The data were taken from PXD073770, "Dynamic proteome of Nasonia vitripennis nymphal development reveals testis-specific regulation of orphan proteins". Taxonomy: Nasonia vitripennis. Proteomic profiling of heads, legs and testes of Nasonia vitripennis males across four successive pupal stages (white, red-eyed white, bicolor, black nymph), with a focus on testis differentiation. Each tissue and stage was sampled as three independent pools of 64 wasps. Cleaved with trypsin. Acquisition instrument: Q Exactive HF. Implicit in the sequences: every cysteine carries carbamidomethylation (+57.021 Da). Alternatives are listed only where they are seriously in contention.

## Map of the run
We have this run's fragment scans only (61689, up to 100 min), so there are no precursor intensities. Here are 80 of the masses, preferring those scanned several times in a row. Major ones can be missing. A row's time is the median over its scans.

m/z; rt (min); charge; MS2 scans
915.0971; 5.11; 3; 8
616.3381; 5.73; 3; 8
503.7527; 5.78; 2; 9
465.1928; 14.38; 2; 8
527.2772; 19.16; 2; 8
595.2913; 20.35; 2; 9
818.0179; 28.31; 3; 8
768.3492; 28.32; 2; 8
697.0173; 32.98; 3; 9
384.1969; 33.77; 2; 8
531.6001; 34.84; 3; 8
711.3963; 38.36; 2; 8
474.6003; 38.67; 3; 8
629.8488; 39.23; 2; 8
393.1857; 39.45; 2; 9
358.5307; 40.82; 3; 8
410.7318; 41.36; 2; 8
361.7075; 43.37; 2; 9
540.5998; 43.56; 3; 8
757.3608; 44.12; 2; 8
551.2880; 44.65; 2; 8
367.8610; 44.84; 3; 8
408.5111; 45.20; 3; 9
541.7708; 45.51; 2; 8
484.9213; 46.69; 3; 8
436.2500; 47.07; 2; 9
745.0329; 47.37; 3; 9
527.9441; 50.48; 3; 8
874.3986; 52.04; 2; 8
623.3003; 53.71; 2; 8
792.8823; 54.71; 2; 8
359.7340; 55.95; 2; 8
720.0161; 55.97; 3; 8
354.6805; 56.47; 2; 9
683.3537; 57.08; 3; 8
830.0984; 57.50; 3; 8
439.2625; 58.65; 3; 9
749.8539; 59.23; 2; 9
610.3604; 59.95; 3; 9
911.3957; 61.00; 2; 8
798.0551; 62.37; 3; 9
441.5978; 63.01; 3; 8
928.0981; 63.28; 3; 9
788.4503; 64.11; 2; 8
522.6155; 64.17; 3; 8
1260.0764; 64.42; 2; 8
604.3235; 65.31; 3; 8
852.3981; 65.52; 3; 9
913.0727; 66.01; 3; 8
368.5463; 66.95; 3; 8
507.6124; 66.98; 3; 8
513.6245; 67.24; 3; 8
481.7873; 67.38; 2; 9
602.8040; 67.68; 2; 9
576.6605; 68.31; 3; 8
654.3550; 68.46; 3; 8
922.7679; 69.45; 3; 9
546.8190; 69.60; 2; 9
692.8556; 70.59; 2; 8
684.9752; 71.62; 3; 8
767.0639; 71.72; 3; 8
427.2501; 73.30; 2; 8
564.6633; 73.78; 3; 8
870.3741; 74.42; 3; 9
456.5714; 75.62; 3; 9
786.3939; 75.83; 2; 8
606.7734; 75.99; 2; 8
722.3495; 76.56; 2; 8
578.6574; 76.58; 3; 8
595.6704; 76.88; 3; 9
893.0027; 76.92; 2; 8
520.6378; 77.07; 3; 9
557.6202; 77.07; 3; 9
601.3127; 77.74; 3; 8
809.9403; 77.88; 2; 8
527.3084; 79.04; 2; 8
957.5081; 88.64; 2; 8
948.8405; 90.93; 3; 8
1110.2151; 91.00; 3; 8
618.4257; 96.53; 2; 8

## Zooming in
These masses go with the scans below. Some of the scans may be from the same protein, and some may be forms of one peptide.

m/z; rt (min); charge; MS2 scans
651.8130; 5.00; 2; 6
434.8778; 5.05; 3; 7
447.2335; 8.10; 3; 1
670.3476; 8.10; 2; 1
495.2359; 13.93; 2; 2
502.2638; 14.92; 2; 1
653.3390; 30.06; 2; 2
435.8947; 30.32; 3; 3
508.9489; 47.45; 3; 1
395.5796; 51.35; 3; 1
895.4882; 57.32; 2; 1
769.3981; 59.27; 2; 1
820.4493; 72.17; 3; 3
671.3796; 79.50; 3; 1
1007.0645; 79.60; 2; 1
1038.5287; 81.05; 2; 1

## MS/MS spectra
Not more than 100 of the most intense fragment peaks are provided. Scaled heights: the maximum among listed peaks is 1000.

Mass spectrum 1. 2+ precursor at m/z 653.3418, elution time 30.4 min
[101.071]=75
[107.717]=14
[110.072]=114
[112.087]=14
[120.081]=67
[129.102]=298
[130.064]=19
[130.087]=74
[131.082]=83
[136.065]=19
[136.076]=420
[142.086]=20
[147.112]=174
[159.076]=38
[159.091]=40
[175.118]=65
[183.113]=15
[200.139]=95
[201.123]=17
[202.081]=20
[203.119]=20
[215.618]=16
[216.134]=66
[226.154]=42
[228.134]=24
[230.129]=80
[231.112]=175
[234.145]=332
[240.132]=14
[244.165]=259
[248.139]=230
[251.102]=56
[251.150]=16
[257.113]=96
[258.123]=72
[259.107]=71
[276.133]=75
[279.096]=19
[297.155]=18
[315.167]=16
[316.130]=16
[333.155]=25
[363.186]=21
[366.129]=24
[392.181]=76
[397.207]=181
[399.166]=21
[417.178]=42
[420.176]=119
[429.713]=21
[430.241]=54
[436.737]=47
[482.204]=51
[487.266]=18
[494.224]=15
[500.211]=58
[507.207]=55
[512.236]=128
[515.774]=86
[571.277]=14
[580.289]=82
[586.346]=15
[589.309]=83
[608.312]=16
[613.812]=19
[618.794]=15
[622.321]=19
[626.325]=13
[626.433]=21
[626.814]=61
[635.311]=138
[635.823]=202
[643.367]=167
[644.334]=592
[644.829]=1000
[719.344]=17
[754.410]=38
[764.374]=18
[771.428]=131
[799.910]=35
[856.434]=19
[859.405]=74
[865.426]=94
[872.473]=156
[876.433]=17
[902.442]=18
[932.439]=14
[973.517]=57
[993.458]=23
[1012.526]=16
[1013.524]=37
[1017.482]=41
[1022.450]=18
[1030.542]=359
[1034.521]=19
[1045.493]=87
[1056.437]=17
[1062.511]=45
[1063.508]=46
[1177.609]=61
Matches: {"QFGTTQGRWPK": "99%"}
From: Large ribosomal subunit protein uL22 (100118206, A0A7M7HJN3)
Peak identities: a1 (101.07) | R-NH3 immonium (112.09) | F immonium (120.08) | y1-H2O (129.10) | y1-NH3 (130.09) | int(GT-CO) (131.08) | y1 (147.11) | int(GT) (159.08) | W immonium (159.09) | y2-H2O (226.15) | y2 (244.17) | a2 (248.14) | b2-H2O (258.12) | b2-NH3 (259.11) | b2 (276.13) | b3-NH3 (316.13) | b3 (333.16) | b4-NH3 (417.18) | b8-H2O^2+ (429.71) | y3 (430.24) | y7^2+ (436.74) | y8^2+ (487.27) | y9^2+ (515.77) | b10-H2O^2+ (571.28) | b10^2+ (580.29) | y4 (586.35) | y10^2+ (589.31) | y5 (643.37) | precursor-H2O^2+ (644.33) | precursor-NH3^2+ (644.83) | y6 (771.43) | b8-NH3 (859.41) | y7 (872.47) | b8 (876.43) | y8 (973.52) | y9-H2O (1012.53) | y9-NH3 (1013.52) | y9 (1030.54) | a9 (1034.52) | b9-NH3 (1045.49) | b9 (1062.51) | b9 isotope (1063.51) | y10 (1177.61)

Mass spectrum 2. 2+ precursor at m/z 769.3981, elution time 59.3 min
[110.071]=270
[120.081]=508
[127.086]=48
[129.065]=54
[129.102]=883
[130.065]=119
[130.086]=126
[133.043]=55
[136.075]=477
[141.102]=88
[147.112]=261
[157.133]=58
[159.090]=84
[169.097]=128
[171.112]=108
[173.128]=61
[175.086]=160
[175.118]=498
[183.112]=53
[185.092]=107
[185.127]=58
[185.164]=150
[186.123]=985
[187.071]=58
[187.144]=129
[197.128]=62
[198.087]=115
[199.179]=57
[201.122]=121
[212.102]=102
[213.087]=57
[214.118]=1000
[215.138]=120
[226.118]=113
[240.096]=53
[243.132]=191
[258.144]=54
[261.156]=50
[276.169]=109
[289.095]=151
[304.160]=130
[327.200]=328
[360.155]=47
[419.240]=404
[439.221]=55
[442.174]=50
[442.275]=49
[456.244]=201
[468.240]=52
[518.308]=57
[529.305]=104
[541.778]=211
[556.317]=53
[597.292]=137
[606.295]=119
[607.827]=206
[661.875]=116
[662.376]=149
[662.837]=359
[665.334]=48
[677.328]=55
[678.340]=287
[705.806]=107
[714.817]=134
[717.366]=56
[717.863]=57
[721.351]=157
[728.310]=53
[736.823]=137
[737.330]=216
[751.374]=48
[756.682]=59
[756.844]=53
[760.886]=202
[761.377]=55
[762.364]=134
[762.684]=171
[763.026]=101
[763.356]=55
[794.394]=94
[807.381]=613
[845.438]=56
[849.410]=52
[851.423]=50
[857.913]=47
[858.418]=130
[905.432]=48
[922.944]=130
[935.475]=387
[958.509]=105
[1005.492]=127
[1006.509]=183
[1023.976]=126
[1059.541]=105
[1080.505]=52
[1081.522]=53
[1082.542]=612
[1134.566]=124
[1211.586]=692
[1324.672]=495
Matches: {"NVIEFKECVPFR": "99%"}
From: Large ribosomal subunit protein uL22 (100118206, A0A7M7HJN3)
Peak identities: F immonium (120.08) | C(cam) immonium (133.04) | y1 (175.12) | a2 (186.12) | int(VP) (197.13) | b2 (214.12) | int(IE-CO) (215.14) | int(IE) (243.13) | int(KE) (258.14) | int(FK) (276.17) | b3 (327.20) | y3 (419.24) | b4-NH3 (439.22) | b4 (456.24) | y7^2+ (468.24) | y4 (518.31) | y8^2+ (541.78) | y9-H2O^2+ (597.29) | y9^2+ (606.30) | y10^2+ (662.84) | y5 (678.34) | precursor-NH3^2+ (760.89) | y6 (807.38) | y7 (935.48) | y8 (1082.54) | y9 (1211.59) | y10 (1324.67)

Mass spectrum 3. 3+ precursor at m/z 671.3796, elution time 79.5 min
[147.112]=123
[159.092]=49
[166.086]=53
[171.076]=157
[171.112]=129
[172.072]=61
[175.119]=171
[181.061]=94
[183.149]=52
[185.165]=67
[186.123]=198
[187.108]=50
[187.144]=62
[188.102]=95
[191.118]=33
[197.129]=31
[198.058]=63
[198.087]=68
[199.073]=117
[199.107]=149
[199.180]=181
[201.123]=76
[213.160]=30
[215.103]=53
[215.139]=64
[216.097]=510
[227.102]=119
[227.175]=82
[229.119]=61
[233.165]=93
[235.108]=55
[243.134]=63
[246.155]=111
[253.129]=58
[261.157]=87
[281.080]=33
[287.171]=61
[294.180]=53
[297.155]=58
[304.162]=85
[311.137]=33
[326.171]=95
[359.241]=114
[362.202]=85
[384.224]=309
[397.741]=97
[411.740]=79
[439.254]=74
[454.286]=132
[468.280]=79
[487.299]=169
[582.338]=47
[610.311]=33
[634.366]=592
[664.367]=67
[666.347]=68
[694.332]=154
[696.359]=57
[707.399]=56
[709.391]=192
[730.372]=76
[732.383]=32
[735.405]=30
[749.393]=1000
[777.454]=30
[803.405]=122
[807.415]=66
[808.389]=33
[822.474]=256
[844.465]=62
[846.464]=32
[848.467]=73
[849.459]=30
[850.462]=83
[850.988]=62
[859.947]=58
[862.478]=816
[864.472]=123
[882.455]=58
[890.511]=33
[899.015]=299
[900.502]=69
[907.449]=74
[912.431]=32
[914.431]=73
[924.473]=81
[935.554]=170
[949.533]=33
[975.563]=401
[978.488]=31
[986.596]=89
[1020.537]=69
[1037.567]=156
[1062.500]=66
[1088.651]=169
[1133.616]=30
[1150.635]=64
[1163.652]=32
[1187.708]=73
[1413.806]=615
Matches: {"TNPTGKPEVLLLDFQLAR": "98%"}
From: CHK kinase-like domain-containing protein (100119601, A0A7M7G5C2)
Peak identities: int(PT-CO) (171.11) | y1 (175.12) | int(VL-CO) (185.17) | int(GK) (186.12) | a2 (188.10) | b2-H2O (198.09) | b2-NH3 (199.07) | int(PT) (199.11) | int(LL-CO) (199.18) | int(EV-CO) (201.12) | int(VL) (213.16) | b2 (216.10) | int(PE) (227.10) | int(LL) (227.18) | int(EV) (229.12) | y2 (246.16) | int(TGK) (287.17) | int(PEV) (326.17) | y3 (359.24) | int(PTGK) (384.22) | int(PEVL) (439.25) | y4 (487.30) | y5 (634.37) | b7 (696.36) | y12^2+ (707.40) | y6 (749.39) | b8-NH3 (808.39) | y7-H2O (844.47) | y7 (862.48) | y16-NH3^2+ (890.51) | y16^2+ (899.02) | b9-NH3 (907.45) | b9 (924.47) | y8 (975.56) | b10-NH3 (1020.54) | b10 (1037.57) | y9 (1088.65) | b11-NH3 (1133.62) | b11 (1150.64) | y10 (1187.71) | y12 (1413.81)

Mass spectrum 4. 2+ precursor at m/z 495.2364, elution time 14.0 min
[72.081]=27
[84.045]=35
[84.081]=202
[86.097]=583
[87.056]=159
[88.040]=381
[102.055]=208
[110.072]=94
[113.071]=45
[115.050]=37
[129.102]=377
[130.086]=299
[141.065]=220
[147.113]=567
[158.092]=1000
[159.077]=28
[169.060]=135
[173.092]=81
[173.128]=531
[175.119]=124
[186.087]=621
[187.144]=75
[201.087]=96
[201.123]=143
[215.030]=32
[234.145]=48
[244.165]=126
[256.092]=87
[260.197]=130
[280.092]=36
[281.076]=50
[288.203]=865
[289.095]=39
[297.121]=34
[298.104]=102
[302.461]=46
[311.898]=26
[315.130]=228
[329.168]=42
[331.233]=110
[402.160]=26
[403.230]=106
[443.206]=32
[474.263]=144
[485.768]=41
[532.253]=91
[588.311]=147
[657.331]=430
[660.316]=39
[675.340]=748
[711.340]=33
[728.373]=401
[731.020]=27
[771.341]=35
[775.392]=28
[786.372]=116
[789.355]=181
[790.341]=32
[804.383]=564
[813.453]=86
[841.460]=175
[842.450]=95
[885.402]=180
Matches: {"NAESNADLR": "99%"}
From: Large ribosomal subunit protein uL22 (100118206, A0A7M7HJN3)
Peak identities: E-H2O immonium (84.05) | L/I immonium (86.10) | a1 (87.06) | D immonium (88.04) | E immonium (102.06) | a2 (158.09) | b2-NH3 (169.06) | int(AE-CO) (173.09) | y1 (175.12) | b2 (186.09) | int(AE) (201.09) | y2 (288.20) | b3-H2O (297.12) | b3-NH3 (298.10) | b3 (315.13) | y6-H2O^2+ (329.17) | b4 (402.16) | y3 (403.23) | y4 (474.26) | y5 (588.31) | y6-H2O (657.33) | y6 (675.34) | y7-H2O (786.37) | y7 (804.38)

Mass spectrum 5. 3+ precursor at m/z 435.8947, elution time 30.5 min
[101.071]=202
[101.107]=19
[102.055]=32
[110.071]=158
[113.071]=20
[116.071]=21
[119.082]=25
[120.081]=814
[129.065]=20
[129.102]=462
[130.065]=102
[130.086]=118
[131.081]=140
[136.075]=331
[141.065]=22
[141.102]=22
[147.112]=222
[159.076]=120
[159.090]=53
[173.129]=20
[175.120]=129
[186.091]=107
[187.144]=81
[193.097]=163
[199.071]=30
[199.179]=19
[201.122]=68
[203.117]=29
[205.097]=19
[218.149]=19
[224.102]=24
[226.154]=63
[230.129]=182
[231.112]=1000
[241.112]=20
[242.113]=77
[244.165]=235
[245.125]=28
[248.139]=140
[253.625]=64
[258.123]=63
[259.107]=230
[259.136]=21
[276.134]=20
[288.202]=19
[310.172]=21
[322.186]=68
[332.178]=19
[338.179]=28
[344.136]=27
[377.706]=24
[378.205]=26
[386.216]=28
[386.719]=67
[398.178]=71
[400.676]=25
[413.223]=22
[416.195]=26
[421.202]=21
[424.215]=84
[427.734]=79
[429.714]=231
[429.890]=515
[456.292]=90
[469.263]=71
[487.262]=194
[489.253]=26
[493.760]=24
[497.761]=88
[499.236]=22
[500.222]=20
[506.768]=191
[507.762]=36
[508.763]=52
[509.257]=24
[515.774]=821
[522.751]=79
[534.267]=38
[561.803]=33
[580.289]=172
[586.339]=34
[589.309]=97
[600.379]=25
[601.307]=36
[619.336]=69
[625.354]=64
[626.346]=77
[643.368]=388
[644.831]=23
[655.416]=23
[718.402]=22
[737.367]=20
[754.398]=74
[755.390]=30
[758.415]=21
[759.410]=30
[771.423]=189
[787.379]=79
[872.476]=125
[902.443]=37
The same neutral mass as scan 1, at another charge and at about the same time. Recurring here: that scan's y2, y4, y5, y6, y7, y8^2+, y9^2+ and y10^2+.
Matches: {"QFGTTQGRWPK": "99%"}
From: Large ribosomal subunit protein uL22 (100118206, A0A7M7HJN3)
Peak identities: a1 (101.07) | K immonium (101.11) | F immonium (120.08) | y1-H2O (129.10) | y1-NH3 (130.09) | int(GT-CO) (131.08) | int(GT-H2O) (141.07) | y1 (147.11) | int(GT) (159.08) | W immonium (159.09) | int(FG) (205.10) | y2-H2O (226.15) | y2 (244.17) | a2 (248.14) | b2-H2O (258.12) | b2-NH3 (259.11) | b2 (276.13) | y5^2+ (322.19) | y6-NH3^2+ (377.71) | y6^2+ (386.22) | y3-NH3 (413.22) | b4-H2O (416.20) | y7-H2O^2+ (427.73) | b8-H2O^2+ (429.71) | precursor-H2O^3+ (429.89) | y8^2+ (487.26) | y9-H2O^2+ (506.77) | y9^2+ (515.77) | b9-H2O^2+ (522.75) | b10^2+ (580.29) | y4 (586.34) | y10^2+ (589.31) | y5-NH3 (626.35) | y5 (643.37) | y6-NH3 (754.40) | y6 (771.42) | y7 (872.48)

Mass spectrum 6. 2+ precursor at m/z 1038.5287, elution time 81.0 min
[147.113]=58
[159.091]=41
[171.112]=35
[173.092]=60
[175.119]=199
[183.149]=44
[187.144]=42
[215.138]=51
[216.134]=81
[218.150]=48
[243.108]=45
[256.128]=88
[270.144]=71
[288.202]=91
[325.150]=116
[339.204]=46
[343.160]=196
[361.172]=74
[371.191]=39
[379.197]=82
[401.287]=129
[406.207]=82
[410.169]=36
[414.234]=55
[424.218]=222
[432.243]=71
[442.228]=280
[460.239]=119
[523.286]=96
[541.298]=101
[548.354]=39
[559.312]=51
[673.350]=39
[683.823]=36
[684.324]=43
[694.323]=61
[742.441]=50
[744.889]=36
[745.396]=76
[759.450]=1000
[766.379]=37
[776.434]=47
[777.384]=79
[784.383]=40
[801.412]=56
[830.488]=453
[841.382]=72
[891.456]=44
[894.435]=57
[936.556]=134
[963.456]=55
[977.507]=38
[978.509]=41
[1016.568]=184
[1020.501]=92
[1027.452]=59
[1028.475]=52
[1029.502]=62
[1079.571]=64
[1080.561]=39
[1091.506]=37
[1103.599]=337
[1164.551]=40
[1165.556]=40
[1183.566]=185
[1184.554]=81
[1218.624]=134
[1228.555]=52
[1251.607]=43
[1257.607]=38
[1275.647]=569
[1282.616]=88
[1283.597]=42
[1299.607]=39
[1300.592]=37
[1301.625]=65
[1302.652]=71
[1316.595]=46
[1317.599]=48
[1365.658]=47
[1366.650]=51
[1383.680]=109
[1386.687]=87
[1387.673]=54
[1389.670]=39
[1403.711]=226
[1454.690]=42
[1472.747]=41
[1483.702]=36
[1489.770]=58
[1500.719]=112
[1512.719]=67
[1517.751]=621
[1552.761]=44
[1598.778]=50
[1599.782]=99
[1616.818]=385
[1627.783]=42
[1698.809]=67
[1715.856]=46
Matches: {"ATTSVVNQGDSWAPNFLIR": "99%"}
From: CHK kinase-like domain-containing protein (100119601, A0A7M7G5C2)
Peak identities: W immonium (159.09) | b2 (173.09) | y1 (175.12) | int(NQ) (243.11) | b3-H2O (256.13) | y2 (288.20) | b4-H2O (343.16) | b4 (361.17) | y3 (401.29) | a5 (432.24) | b5-H2O (442.23) | b5 (460.24) | b6-H2O (541.30) | y4 (548.35) | b6 (559.31) | b7 (673.35) | y6 (759.45) | b8-NH3 (784.38) | b8 (801.41) | y7 (830.49) | y8 (1016.57) | y9 (1103.60) | y10 (1218.62) | b12-H2O (1228.56) | y11 (1275.65) | b13-H2O (1299.61) | b13 (1317.60) | y12-NH3 (1386.69) | y12 (1403.71) | y13-NH3 (1500.72) | y13 (1517.75) | y14-NH3 (1599.78) | y14 (1616.82)

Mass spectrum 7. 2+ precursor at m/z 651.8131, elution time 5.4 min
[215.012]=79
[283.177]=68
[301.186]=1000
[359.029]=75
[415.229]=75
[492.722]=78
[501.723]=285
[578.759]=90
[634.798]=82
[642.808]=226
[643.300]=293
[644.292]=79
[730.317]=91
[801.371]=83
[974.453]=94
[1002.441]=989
Matches: {"GRYSHEASNPGK": "90%"}
From: Large ribosomal subunit protein uL22 (100118206, A0A7M7HJN3)
Peak identities: y3-H2O (283.18) | y3 (301.19) | y4 (415.23) | b9-H2O^2+ (492.72) | b9^2+ (501.72) | b11^2+ (578.76) | precursor-H2O^2+ (642.81) | precursor-NH3^2+ (643.30) | b6 (730.32) | b7 (801.37) | b9 (1002.44)

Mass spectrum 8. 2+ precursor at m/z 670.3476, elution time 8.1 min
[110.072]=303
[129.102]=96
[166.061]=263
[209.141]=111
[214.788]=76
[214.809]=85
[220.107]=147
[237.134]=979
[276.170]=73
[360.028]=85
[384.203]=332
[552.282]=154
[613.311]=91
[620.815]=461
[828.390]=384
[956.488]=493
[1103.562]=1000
Matches: {"VHFKNTHETAR": "99%"}
From: Large ribosomal subunit protein uL22 (100118206, A0A7M7HJN3)
Peak identities: H immonium (110.07) | a2 (209.14) | b2 (237.13) | int(FK) (276.17) | b3 (384.20) | y9^2+ (552.28) | y5 (613.31) | y10^2+ (620.82) | y7 (828.39) | y8 (956.49) | y9 (1103.56)

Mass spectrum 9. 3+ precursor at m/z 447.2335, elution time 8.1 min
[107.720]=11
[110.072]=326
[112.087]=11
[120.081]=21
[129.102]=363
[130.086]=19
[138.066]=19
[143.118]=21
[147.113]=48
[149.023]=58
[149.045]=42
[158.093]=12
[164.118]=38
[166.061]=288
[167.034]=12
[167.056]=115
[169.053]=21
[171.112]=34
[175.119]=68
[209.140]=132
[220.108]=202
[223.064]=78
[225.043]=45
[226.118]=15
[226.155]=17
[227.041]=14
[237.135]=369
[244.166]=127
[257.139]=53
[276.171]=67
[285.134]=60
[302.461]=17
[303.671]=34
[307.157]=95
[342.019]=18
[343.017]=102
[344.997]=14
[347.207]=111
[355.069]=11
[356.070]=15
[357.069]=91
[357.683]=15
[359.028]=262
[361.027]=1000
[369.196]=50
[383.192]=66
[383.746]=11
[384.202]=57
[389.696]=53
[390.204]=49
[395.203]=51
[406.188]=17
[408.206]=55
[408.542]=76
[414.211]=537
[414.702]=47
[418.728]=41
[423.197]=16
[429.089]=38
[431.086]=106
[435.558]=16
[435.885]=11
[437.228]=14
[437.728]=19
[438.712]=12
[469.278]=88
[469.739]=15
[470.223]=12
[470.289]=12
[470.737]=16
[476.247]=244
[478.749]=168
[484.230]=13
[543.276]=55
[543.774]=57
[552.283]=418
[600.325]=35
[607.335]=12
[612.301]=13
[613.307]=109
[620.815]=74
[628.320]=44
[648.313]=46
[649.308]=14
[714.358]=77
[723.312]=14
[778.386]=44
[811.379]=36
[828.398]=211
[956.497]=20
The same neutral mass as scan 8, in a different charge state and at about the same time. Shared peaks include that scan's b2, b3, y5, y7, y8, y9^2+ and y10^2+.
Matches: {"VHFKNTHETAR": "99%"}
From: Large ribosomal subunit protein uL22 (100118206, A0A7M7HJN3)
Peak identities: H immonium (110.07) | R-NH3 immonium (112.09) | F immonium (120.08) | y1-NH3 (158.09) | y1 (175.12) | a2 (209.14) | b2 (237.14) | y5^2+ (307.16) | y3 (347.21) | y6^2+ (357.68) | b3 (384.20) | y7-NH3^2+ (406.19) | y10^3+ (414.21) | y7^2+ (414.70) | y8-H2O^2+ (469.74) | y4 (476.25) | y8^2+ (478.75) | y9-H2O^2+ (543.28) | y9-NH3^2+ (543.77) | y9^2+ (552.28) | y10-NH3^2+ (612.30) | y5 (613.31) | y10^2+ (620.82) | y6 (714.36) | y7-NH3 (811.38) | y7 (828.40) | y8 (956.50)

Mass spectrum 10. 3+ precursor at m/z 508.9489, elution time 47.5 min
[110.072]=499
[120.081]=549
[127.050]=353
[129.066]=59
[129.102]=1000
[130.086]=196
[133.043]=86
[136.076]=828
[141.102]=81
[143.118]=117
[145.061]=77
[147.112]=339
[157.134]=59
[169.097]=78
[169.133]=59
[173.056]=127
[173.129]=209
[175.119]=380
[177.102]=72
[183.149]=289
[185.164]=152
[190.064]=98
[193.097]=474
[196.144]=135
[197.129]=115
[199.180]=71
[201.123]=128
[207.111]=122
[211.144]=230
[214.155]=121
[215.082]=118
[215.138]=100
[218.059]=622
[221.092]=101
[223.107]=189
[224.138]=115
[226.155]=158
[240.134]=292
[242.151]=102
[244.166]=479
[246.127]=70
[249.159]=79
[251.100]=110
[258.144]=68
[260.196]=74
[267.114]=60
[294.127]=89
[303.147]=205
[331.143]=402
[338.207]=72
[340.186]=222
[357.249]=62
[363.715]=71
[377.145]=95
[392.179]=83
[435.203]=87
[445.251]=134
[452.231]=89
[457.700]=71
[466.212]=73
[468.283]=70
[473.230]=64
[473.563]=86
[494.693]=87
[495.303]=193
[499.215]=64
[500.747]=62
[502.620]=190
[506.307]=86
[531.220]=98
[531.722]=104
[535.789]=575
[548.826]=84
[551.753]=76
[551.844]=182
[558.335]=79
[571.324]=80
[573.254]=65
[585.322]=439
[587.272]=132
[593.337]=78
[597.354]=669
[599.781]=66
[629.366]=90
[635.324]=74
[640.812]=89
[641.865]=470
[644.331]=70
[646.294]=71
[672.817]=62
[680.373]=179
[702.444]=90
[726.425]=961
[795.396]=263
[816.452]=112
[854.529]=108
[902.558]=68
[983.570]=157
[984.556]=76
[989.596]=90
Matches: {"GDSYLSTVNKVTIK": "90%"}
From: CHK kinase-like domain-containing protein (100119601, A0A7M7G5C2)
Peak identities: y1-H2O (129.10) | y1-NH3 (130.09) | Y immonium (136.08) | a2 (145.06) | y1 (147.11) | b2 (173.06) | y2 (260.20) | y9^2+ (495.30) | y10^2+ (551.84) | y6 (702.44) | y8 (902.56) | y9 (989.60)
Another precursor seems to contribute: CGIPLEKPALGVNR (3+), giving y1 (175.12) | b2 (218.06) | b3 (331.14) | y4 (445.25) | y5 (558.34) | y7 (726.43)

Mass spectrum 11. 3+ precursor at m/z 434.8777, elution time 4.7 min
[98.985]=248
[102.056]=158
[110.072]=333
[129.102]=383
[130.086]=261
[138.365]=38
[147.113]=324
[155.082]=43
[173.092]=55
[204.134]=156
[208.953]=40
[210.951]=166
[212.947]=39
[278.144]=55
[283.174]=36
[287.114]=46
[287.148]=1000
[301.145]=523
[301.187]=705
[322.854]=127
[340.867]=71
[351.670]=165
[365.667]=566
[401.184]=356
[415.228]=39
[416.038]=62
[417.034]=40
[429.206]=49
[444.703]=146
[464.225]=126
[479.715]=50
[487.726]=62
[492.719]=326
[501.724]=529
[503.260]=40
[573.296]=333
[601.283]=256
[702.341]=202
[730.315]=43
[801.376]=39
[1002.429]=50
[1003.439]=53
The same neutral mass as scan 7, in a different charge state. Recurring here: scan 7's b6, b7, b9, b9^2+, y3 and y4.
Matches: {"GRYSHEASNPGK": "99%"}
From: Large ribosomal subunit protein uL22 (100118206, A0A7M7HJN3)
Peak identities: E immonium (102.06) | H immonium (110.07) | y1-H2O (129.10) | y1-NH3 (130.09) | y1 (147.11) | int(PG) (155.08) | y2 (204.13) | y6-H2O^2+ (278.14) | y3-H2O (283.17) | y6^2+ (287.15) | b5^2+ (301.15) | y3 (301.19) | y7^2+ (351.67) | b6^2+ (365.67) | b7^2+ (401.18) | y4 (415.23) | precursor-NH3^3+ (429.21) | b8^2+ (444.70) | b4 (464.23) | b9-H2O^2+ (492.72) | b9^2+ (501.72) | y6 (573.30) | b5 (601.28) | y7 (702.34) | b6 (730.32) | b7 (801.38) | b9 (1002.43) | b9 isotope (1003.44)

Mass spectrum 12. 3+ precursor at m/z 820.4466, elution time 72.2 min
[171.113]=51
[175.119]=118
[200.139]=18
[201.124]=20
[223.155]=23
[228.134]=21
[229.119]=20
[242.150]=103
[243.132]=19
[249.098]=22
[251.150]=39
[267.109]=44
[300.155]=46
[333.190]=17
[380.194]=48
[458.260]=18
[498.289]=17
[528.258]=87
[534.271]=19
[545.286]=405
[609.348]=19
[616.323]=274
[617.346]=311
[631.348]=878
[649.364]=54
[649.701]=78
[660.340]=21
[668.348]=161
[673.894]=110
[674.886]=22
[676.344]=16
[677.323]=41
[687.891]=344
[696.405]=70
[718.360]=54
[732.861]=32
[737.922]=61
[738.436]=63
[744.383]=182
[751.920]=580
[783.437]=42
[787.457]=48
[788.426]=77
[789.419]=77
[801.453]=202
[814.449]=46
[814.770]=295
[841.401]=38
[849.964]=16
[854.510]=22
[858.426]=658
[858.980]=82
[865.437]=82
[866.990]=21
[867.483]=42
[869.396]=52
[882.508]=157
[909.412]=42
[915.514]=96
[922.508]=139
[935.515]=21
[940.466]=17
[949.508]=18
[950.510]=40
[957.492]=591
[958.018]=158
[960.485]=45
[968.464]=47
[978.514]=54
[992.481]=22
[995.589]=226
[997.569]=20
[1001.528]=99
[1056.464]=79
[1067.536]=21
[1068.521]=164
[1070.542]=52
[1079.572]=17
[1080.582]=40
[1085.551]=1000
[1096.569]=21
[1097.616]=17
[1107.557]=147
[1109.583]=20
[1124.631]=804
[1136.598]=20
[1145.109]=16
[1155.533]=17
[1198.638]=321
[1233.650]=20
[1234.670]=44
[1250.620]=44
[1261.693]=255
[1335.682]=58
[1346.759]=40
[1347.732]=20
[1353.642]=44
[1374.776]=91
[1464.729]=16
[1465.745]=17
Matches: {"GLEVDRLVIEHIQVNQAPCLR": "99%"}
From: Large ribosomal subunit protein uL22 (100118206, A0A7M7HJN3)
Peak identities: b2 (171.11) | y1 (175.12) | int(QV-CO) (200.14) | int(EV-CO) (201.12) | int(HI-CO) (223.16) | int(QV) (228.13) | int(EV) (229.12) | int(IQ) (242.15) | int(LE) (243.13) | int(EH-H2O) (249.10) | int(HI) (251.15) | int(EH) (267.11) | b3 (300.16) | int(IEH) (380.19) | y4-NH3 (528.26) | y4 (545.29) | y5 (616.32) | b11^2+ (631.35) | y11^2+ (668.35) | b12^2+ (687.89) | y6 (744.38) | b13^2+ (751.92) | b7 (783.44) | y13^2+ (789.42) | b14^2+ (801.45) | precursor-NH3^3+ (814.77) | y7-NH3 (841.40) | b15-NH3^2+ (849.96) | a8 (854.51) | y7 (858.43) | b8 (882.51) | b16^2+ (922.51) | y8-NH3 (940.47) | b17-NH3^2+ (949.51) | y8 (957.49) | b17^2+ (958.02) | b9 (995.59) | y9-NH3 (1068.52) | y18^2+ (1080.58) | y9 (1085.55) | b10 (1124.63) | y19-NH3^2+ (1136.60) | y19^2+ (1145.11) | y10 (1198.64) | b11 (1261.69) | y11 (1335.68) | b12 (1374.78) | y12 (1464.73)

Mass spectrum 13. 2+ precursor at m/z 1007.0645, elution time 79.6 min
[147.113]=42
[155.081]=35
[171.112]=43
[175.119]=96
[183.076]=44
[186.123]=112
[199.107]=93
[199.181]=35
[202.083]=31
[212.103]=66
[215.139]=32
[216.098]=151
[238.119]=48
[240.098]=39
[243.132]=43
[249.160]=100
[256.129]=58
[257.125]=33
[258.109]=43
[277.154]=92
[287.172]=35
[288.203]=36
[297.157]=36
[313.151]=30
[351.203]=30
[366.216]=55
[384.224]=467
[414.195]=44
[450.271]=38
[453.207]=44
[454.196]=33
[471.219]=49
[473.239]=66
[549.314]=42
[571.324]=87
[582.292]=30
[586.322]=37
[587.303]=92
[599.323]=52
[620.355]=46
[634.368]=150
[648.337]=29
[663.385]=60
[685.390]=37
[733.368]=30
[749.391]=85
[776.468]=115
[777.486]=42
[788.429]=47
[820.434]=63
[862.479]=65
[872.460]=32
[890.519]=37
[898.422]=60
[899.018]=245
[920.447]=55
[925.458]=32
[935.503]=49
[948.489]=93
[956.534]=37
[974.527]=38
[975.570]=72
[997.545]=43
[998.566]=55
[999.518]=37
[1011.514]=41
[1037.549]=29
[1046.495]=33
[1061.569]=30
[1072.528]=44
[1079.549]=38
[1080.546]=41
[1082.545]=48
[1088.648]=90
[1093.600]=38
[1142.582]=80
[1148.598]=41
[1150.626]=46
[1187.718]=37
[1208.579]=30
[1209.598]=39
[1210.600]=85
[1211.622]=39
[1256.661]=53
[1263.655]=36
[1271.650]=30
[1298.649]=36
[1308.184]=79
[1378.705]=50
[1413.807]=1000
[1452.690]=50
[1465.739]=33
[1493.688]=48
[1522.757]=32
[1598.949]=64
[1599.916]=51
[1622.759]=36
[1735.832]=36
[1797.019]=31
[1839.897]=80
Matches: {"TNPTGKPEVLLLDFQLAR at M+1": "99%"}
From: CHK kinase-like domain-containing protein (100119601, A0A7M7G5C2)
Peak identities: y1 (175.12) | b2 (216.10) | int(PTG-H2O) (238.12) | int(PTG) (256.13) | int(TGK) (287.17) | b3 (313.15) | int(PTGK) (384.22) | b4 (414.20) | b5-H2O (453.21) | b5-NH3 (454.20) | b5 (471.22) | a6 (571.32) | b6-NH3 (582.29) | b6 (599.32) | y5 (634.37) | y6 (749.39) | y7 (862.48) | y16^2+ (899.02) | y8 (975.57) | precursor-H2O^2+ (997.55) | b10 (1037.55) | y9 (1088.65) | y10 (1187.72) | y12 (1413.81) | y14 (1598.95) | y16 (1797.02)

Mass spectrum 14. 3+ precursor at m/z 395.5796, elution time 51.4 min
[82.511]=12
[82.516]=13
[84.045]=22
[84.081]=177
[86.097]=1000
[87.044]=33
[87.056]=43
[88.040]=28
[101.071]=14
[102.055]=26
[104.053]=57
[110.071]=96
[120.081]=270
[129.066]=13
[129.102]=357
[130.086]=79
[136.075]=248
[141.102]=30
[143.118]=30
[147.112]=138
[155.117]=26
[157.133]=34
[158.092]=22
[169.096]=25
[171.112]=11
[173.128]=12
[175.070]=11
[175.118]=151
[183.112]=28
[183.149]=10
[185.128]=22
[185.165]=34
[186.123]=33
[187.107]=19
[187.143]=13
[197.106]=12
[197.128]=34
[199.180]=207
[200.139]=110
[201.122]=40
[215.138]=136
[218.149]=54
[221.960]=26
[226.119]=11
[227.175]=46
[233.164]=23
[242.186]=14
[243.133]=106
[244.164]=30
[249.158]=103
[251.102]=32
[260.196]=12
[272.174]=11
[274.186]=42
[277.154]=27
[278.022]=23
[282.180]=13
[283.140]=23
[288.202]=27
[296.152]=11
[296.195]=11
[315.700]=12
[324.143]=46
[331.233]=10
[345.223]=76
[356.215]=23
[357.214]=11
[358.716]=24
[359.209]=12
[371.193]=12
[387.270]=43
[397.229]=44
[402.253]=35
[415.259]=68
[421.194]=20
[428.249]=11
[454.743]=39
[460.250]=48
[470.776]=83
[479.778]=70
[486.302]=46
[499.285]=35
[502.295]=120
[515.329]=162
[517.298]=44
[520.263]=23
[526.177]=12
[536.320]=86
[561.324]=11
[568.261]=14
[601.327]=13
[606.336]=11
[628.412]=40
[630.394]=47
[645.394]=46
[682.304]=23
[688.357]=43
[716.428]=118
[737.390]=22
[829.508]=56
Matches: {"LLEIAKDALAK": "99%"}
From: CHK kinase-like domain-containing protein (100119601, A0A7M7G5C2)
Peak identities: E-H2O immonium (84.05) | K-NH3 immonium (84.08) | L/I immonium (86.10) | D immonium (88.04) | E immonium (102.06) | y1-H2O (129.10) | y1-NH3 (130.09) | y1 (147.11) | a2 (199.18) | y2-H2O (200.14) | y2-NH3 (201.12) | y2 (218.15) | b2 (227.18) | y3 (331.23) | b3 (356.22) | y7^2+ (358.72) | int(DALA) (371.19) | y8^2+ (415.26) | int(IAKD) (428.25) | y9-H2O^2+ (470.78) | y9^2+ (479.78) | y5-H2O (499.29) | y5 (517.30) | y10^2+ (536.32) | y6 (645.39) | y7 (716.43) | y8 (829.51)

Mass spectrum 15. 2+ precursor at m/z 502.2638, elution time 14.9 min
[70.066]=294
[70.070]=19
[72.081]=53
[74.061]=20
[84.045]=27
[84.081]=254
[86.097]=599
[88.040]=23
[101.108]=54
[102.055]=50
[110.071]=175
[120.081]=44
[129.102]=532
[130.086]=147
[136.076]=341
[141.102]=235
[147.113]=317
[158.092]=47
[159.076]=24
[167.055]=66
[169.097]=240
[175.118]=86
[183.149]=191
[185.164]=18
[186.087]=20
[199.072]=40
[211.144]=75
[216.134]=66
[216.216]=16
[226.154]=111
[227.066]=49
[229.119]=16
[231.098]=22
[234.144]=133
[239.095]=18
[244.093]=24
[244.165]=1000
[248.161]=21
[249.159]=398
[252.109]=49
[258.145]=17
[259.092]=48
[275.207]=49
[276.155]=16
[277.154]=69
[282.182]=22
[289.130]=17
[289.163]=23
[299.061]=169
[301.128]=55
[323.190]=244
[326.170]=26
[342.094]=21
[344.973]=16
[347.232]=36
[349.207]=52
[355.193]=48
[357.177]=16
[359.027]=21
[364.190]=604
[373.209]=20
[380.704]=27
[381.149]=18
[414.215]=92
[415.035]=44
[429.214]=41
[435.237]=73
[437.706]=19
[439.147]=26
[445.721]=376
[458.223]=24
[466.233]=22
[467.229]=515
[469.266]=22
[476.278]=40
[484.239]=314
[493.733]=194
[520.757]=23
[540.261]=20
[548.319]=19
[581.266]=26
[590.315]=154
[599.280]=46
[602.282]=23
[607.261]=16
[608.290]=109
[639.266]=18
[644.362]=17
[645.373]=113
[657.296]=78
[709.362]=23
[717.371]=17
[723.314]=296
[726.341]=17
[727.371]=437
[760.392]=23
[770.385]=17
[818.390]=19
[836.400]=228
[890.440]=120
Matches: {"IYHNELSK": "99%"}
From: CHK kinase-like domain-containing protein (100119601, A0A7M7G5C2)
Peak identities: E-H2O immonium (84.05) | K-NH3 immonium (84.08) | L/I immonium (86.10) | K immonium (101.11) | E immonium (102.06) | H immonium (110.07) | y1-H2O (129.10) | y1-NH3 (130.09) | Y immonium (136.08) | y1 (147.11) | y2-H2O (216.13) | y2 (234.14) | a2 (249.16) | b2 (277.15) | y3 (347.23) | int(NEL) (357.18) | y6^2+ (364.19) | int(HNE) (381.15) | b3 (414.22) | b7^2+ (429.21) | y7^2+ (445.72) | y4 (476.28) | y5 (590.32) | b5 (657.30) | y6-H2O (709.36) | y6 (727.37) | b6 (770.39) | y7 (890.44)
Another precursor seems to contribute: APLDSGDTTK (2+), giving b2 (169.10) | y2 (248.16) | b3 (282.18) | y3 (349.21) | b5 (484.24) | y6 (608.29) | y7 (723.31) | y8 (836.40)

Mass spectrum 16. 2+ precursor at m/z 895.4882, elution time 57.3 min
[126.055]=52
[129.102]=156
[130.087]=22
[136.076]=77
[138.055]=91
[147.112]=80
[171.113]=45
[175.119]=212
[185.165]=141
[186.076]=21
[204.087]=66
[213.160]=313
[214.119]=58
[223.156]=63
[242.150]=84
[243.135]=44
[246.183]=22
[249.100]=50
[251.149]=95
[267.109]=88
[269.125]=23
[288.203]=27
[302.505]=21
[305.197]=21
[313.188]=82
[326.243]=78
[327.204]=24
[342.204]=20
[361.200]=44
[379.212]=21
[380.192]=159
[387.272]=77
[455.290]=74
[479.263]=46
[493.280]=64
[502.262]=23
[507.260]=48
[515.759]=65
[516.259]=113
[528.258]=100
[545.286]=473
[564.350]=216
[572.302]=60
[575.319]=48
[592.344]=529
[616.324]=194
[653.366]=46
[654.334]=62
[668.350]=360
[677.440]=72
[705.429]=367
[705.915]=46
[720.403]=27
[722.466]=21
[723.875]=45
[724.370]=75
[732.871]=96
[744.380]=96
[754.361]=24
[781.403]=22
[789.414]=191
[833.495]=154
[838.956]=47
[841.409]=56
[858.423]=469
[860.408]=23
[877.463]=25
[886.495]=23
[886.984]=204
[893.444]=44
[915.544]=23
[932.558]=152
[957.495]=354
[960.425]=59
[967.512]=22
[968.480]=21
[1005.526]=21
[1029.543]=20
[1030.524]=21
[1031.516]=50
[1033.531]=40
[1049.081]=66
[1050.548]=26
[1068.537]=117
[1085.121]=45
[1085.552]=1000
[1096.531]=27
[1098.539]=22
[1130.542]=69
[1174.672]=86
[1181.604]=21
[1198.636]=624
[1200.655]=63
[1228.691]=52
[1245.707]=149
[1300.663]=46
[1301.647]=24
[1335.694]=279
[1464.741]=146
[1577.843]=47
Against scan 12, the neutral mass is about 669.36 Da lighter. The peaks in common include scan 12's y7, y8, y9, y10, y11, y11^2+, y12 and y13^2+. Shifted by that mass: that scan's b11 to 592.34 (b5 here), b12 to 705.43 (b6 here).
Matches: {"LVIEHIQVNQAPCLR": "99%"}
From: Large ribosomal subunit protein uL22 (100118206, A0A7M7HJN3)
Peak identities: y1 (175.12) | a2 (185.17) | b2 (213.16) | int(VN) (214.12) | int(HI-CO) (223.16) | int(IQ) (242.15) | int(IE) (243.14) | int(EH-H2O) (249.10) | int(HI) (251.15) | int(EH) (267.11) | y2 (288.20) | b3 (326.24) | int(VIE) (342.20) | int(HIQ) (379.21) | int(IEH) (380.19) | b4 (455.29) | int(VIEH) (479.26) | int(IEHI) (493.28) | y4-NH3 (528.26) | y4 (545.29) | a5 (564.35) | b5 (592.34) | y5 (616.32) | y11^2+ (668.35) | b6 (705.43) | y12-H2O^2+ (723.88) | y12-H2O^2+ isotope (724.37) | y12^2+ (732.87) | y6 (744.38) | y13^2+ (789.41) | b7 (833.50) | y14^2+ (838.96) | y7 (858.42) | precursor-NH3^2+ (886.98) | b8 (932.56) | y8 (957.50) | y9 (1085.55) | y10-NH3 (1181.60) | y10 (1198.64) | b11 (1245.71) | y11 (1335.69) | y12 (1464.74)

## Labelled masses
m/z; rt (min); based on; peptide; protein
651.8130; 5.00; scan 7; GRYSHEASNPGK; Large ribosomal subunit protein uL22 (A0A7M7HJN3)
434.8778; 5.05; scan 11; GRYSHEASNPGK; Large ribosomal subunit protein uL22 (A0A7M7HJN3)
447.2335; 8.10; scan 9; VHFKNTHETAR; Large ribosomal subunit protein uL22 (A0A7M7HJN3)
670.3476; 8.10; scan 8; VHFKNTHETAR; Large ribosomal subunit protein uL22 (A0A7M7HJN3)
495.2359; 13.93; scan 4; NAESNADLR; Large ribosomal subunit protein uL22 (A0A7M7HJN3)
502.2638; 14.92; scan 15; IYHNELSK; CHK kinase-like domain-containing protein (A0A7M7G5C2)
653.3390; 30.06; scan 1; QFGTTQGRWPK; Large ribosomal subunit protein uL22 (A0A7M7HJN3)
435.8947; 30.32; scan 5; QFGTTQGRWPK; Large ribosomal subunit protein uL22 (A0A7M7HJN3)
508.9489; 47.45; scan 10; GDSYLSTVNKVTIK; CHK kinase-like domain-containing protein (A0A7M7G5C2)
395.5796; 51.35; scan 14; LLEIAKDALAK; CHK kinase-like domain-containing protein (A0A7M7G5C2)
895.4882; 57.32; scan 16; LVIEHIQVNQAPCLR; Large ribosomal subunit protein uL22 (A0A7M7HJN3)
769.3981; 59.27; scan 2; NVIEFKECVPFR; Large ribosomal subunit protein uL22 (A0A7M7HJN3)
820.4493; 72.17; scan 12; GLEVDRLVIEHIQVNQAPCLR; Large ribosomal subunit protein uL22 (A0A7M7HJN3)
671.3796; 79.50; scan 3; TNPTGKPEVLLLDFQLAR; CHK kinase-like domain-containing protein (A0A7M7G5C2)
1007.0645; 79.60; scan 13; TNPTGKPEVLLLDFQLAR at M+1; CHK kinase-like domain-containing protein (A0A7M7G5C2)
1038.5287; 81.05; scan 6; ATTSVVNQGDSWAPNFLIR; CHK kinase-like domain-containing protein (A0A7M7G5C2)

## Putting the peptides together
- Scans 1, 2, 4, 5, 7, 8, 9, 11, 12 and 16: 7 peptides of Large ribosomal subunit protein uL22 (100118206, A0A7M7HJN3). These scans cover residues 2-13, 24-34, 50-61, 75-85 and 97-126 of its 185 residues.
- Scans 3, 6, 10, 13, 14 and 15: 5 peptides of CHK kinase-like domain-containing protein (100119601, A0A7M7G5C2). These scans cover residues 49-62, 216-226, 258-294 and 325-332 of its 423 residues.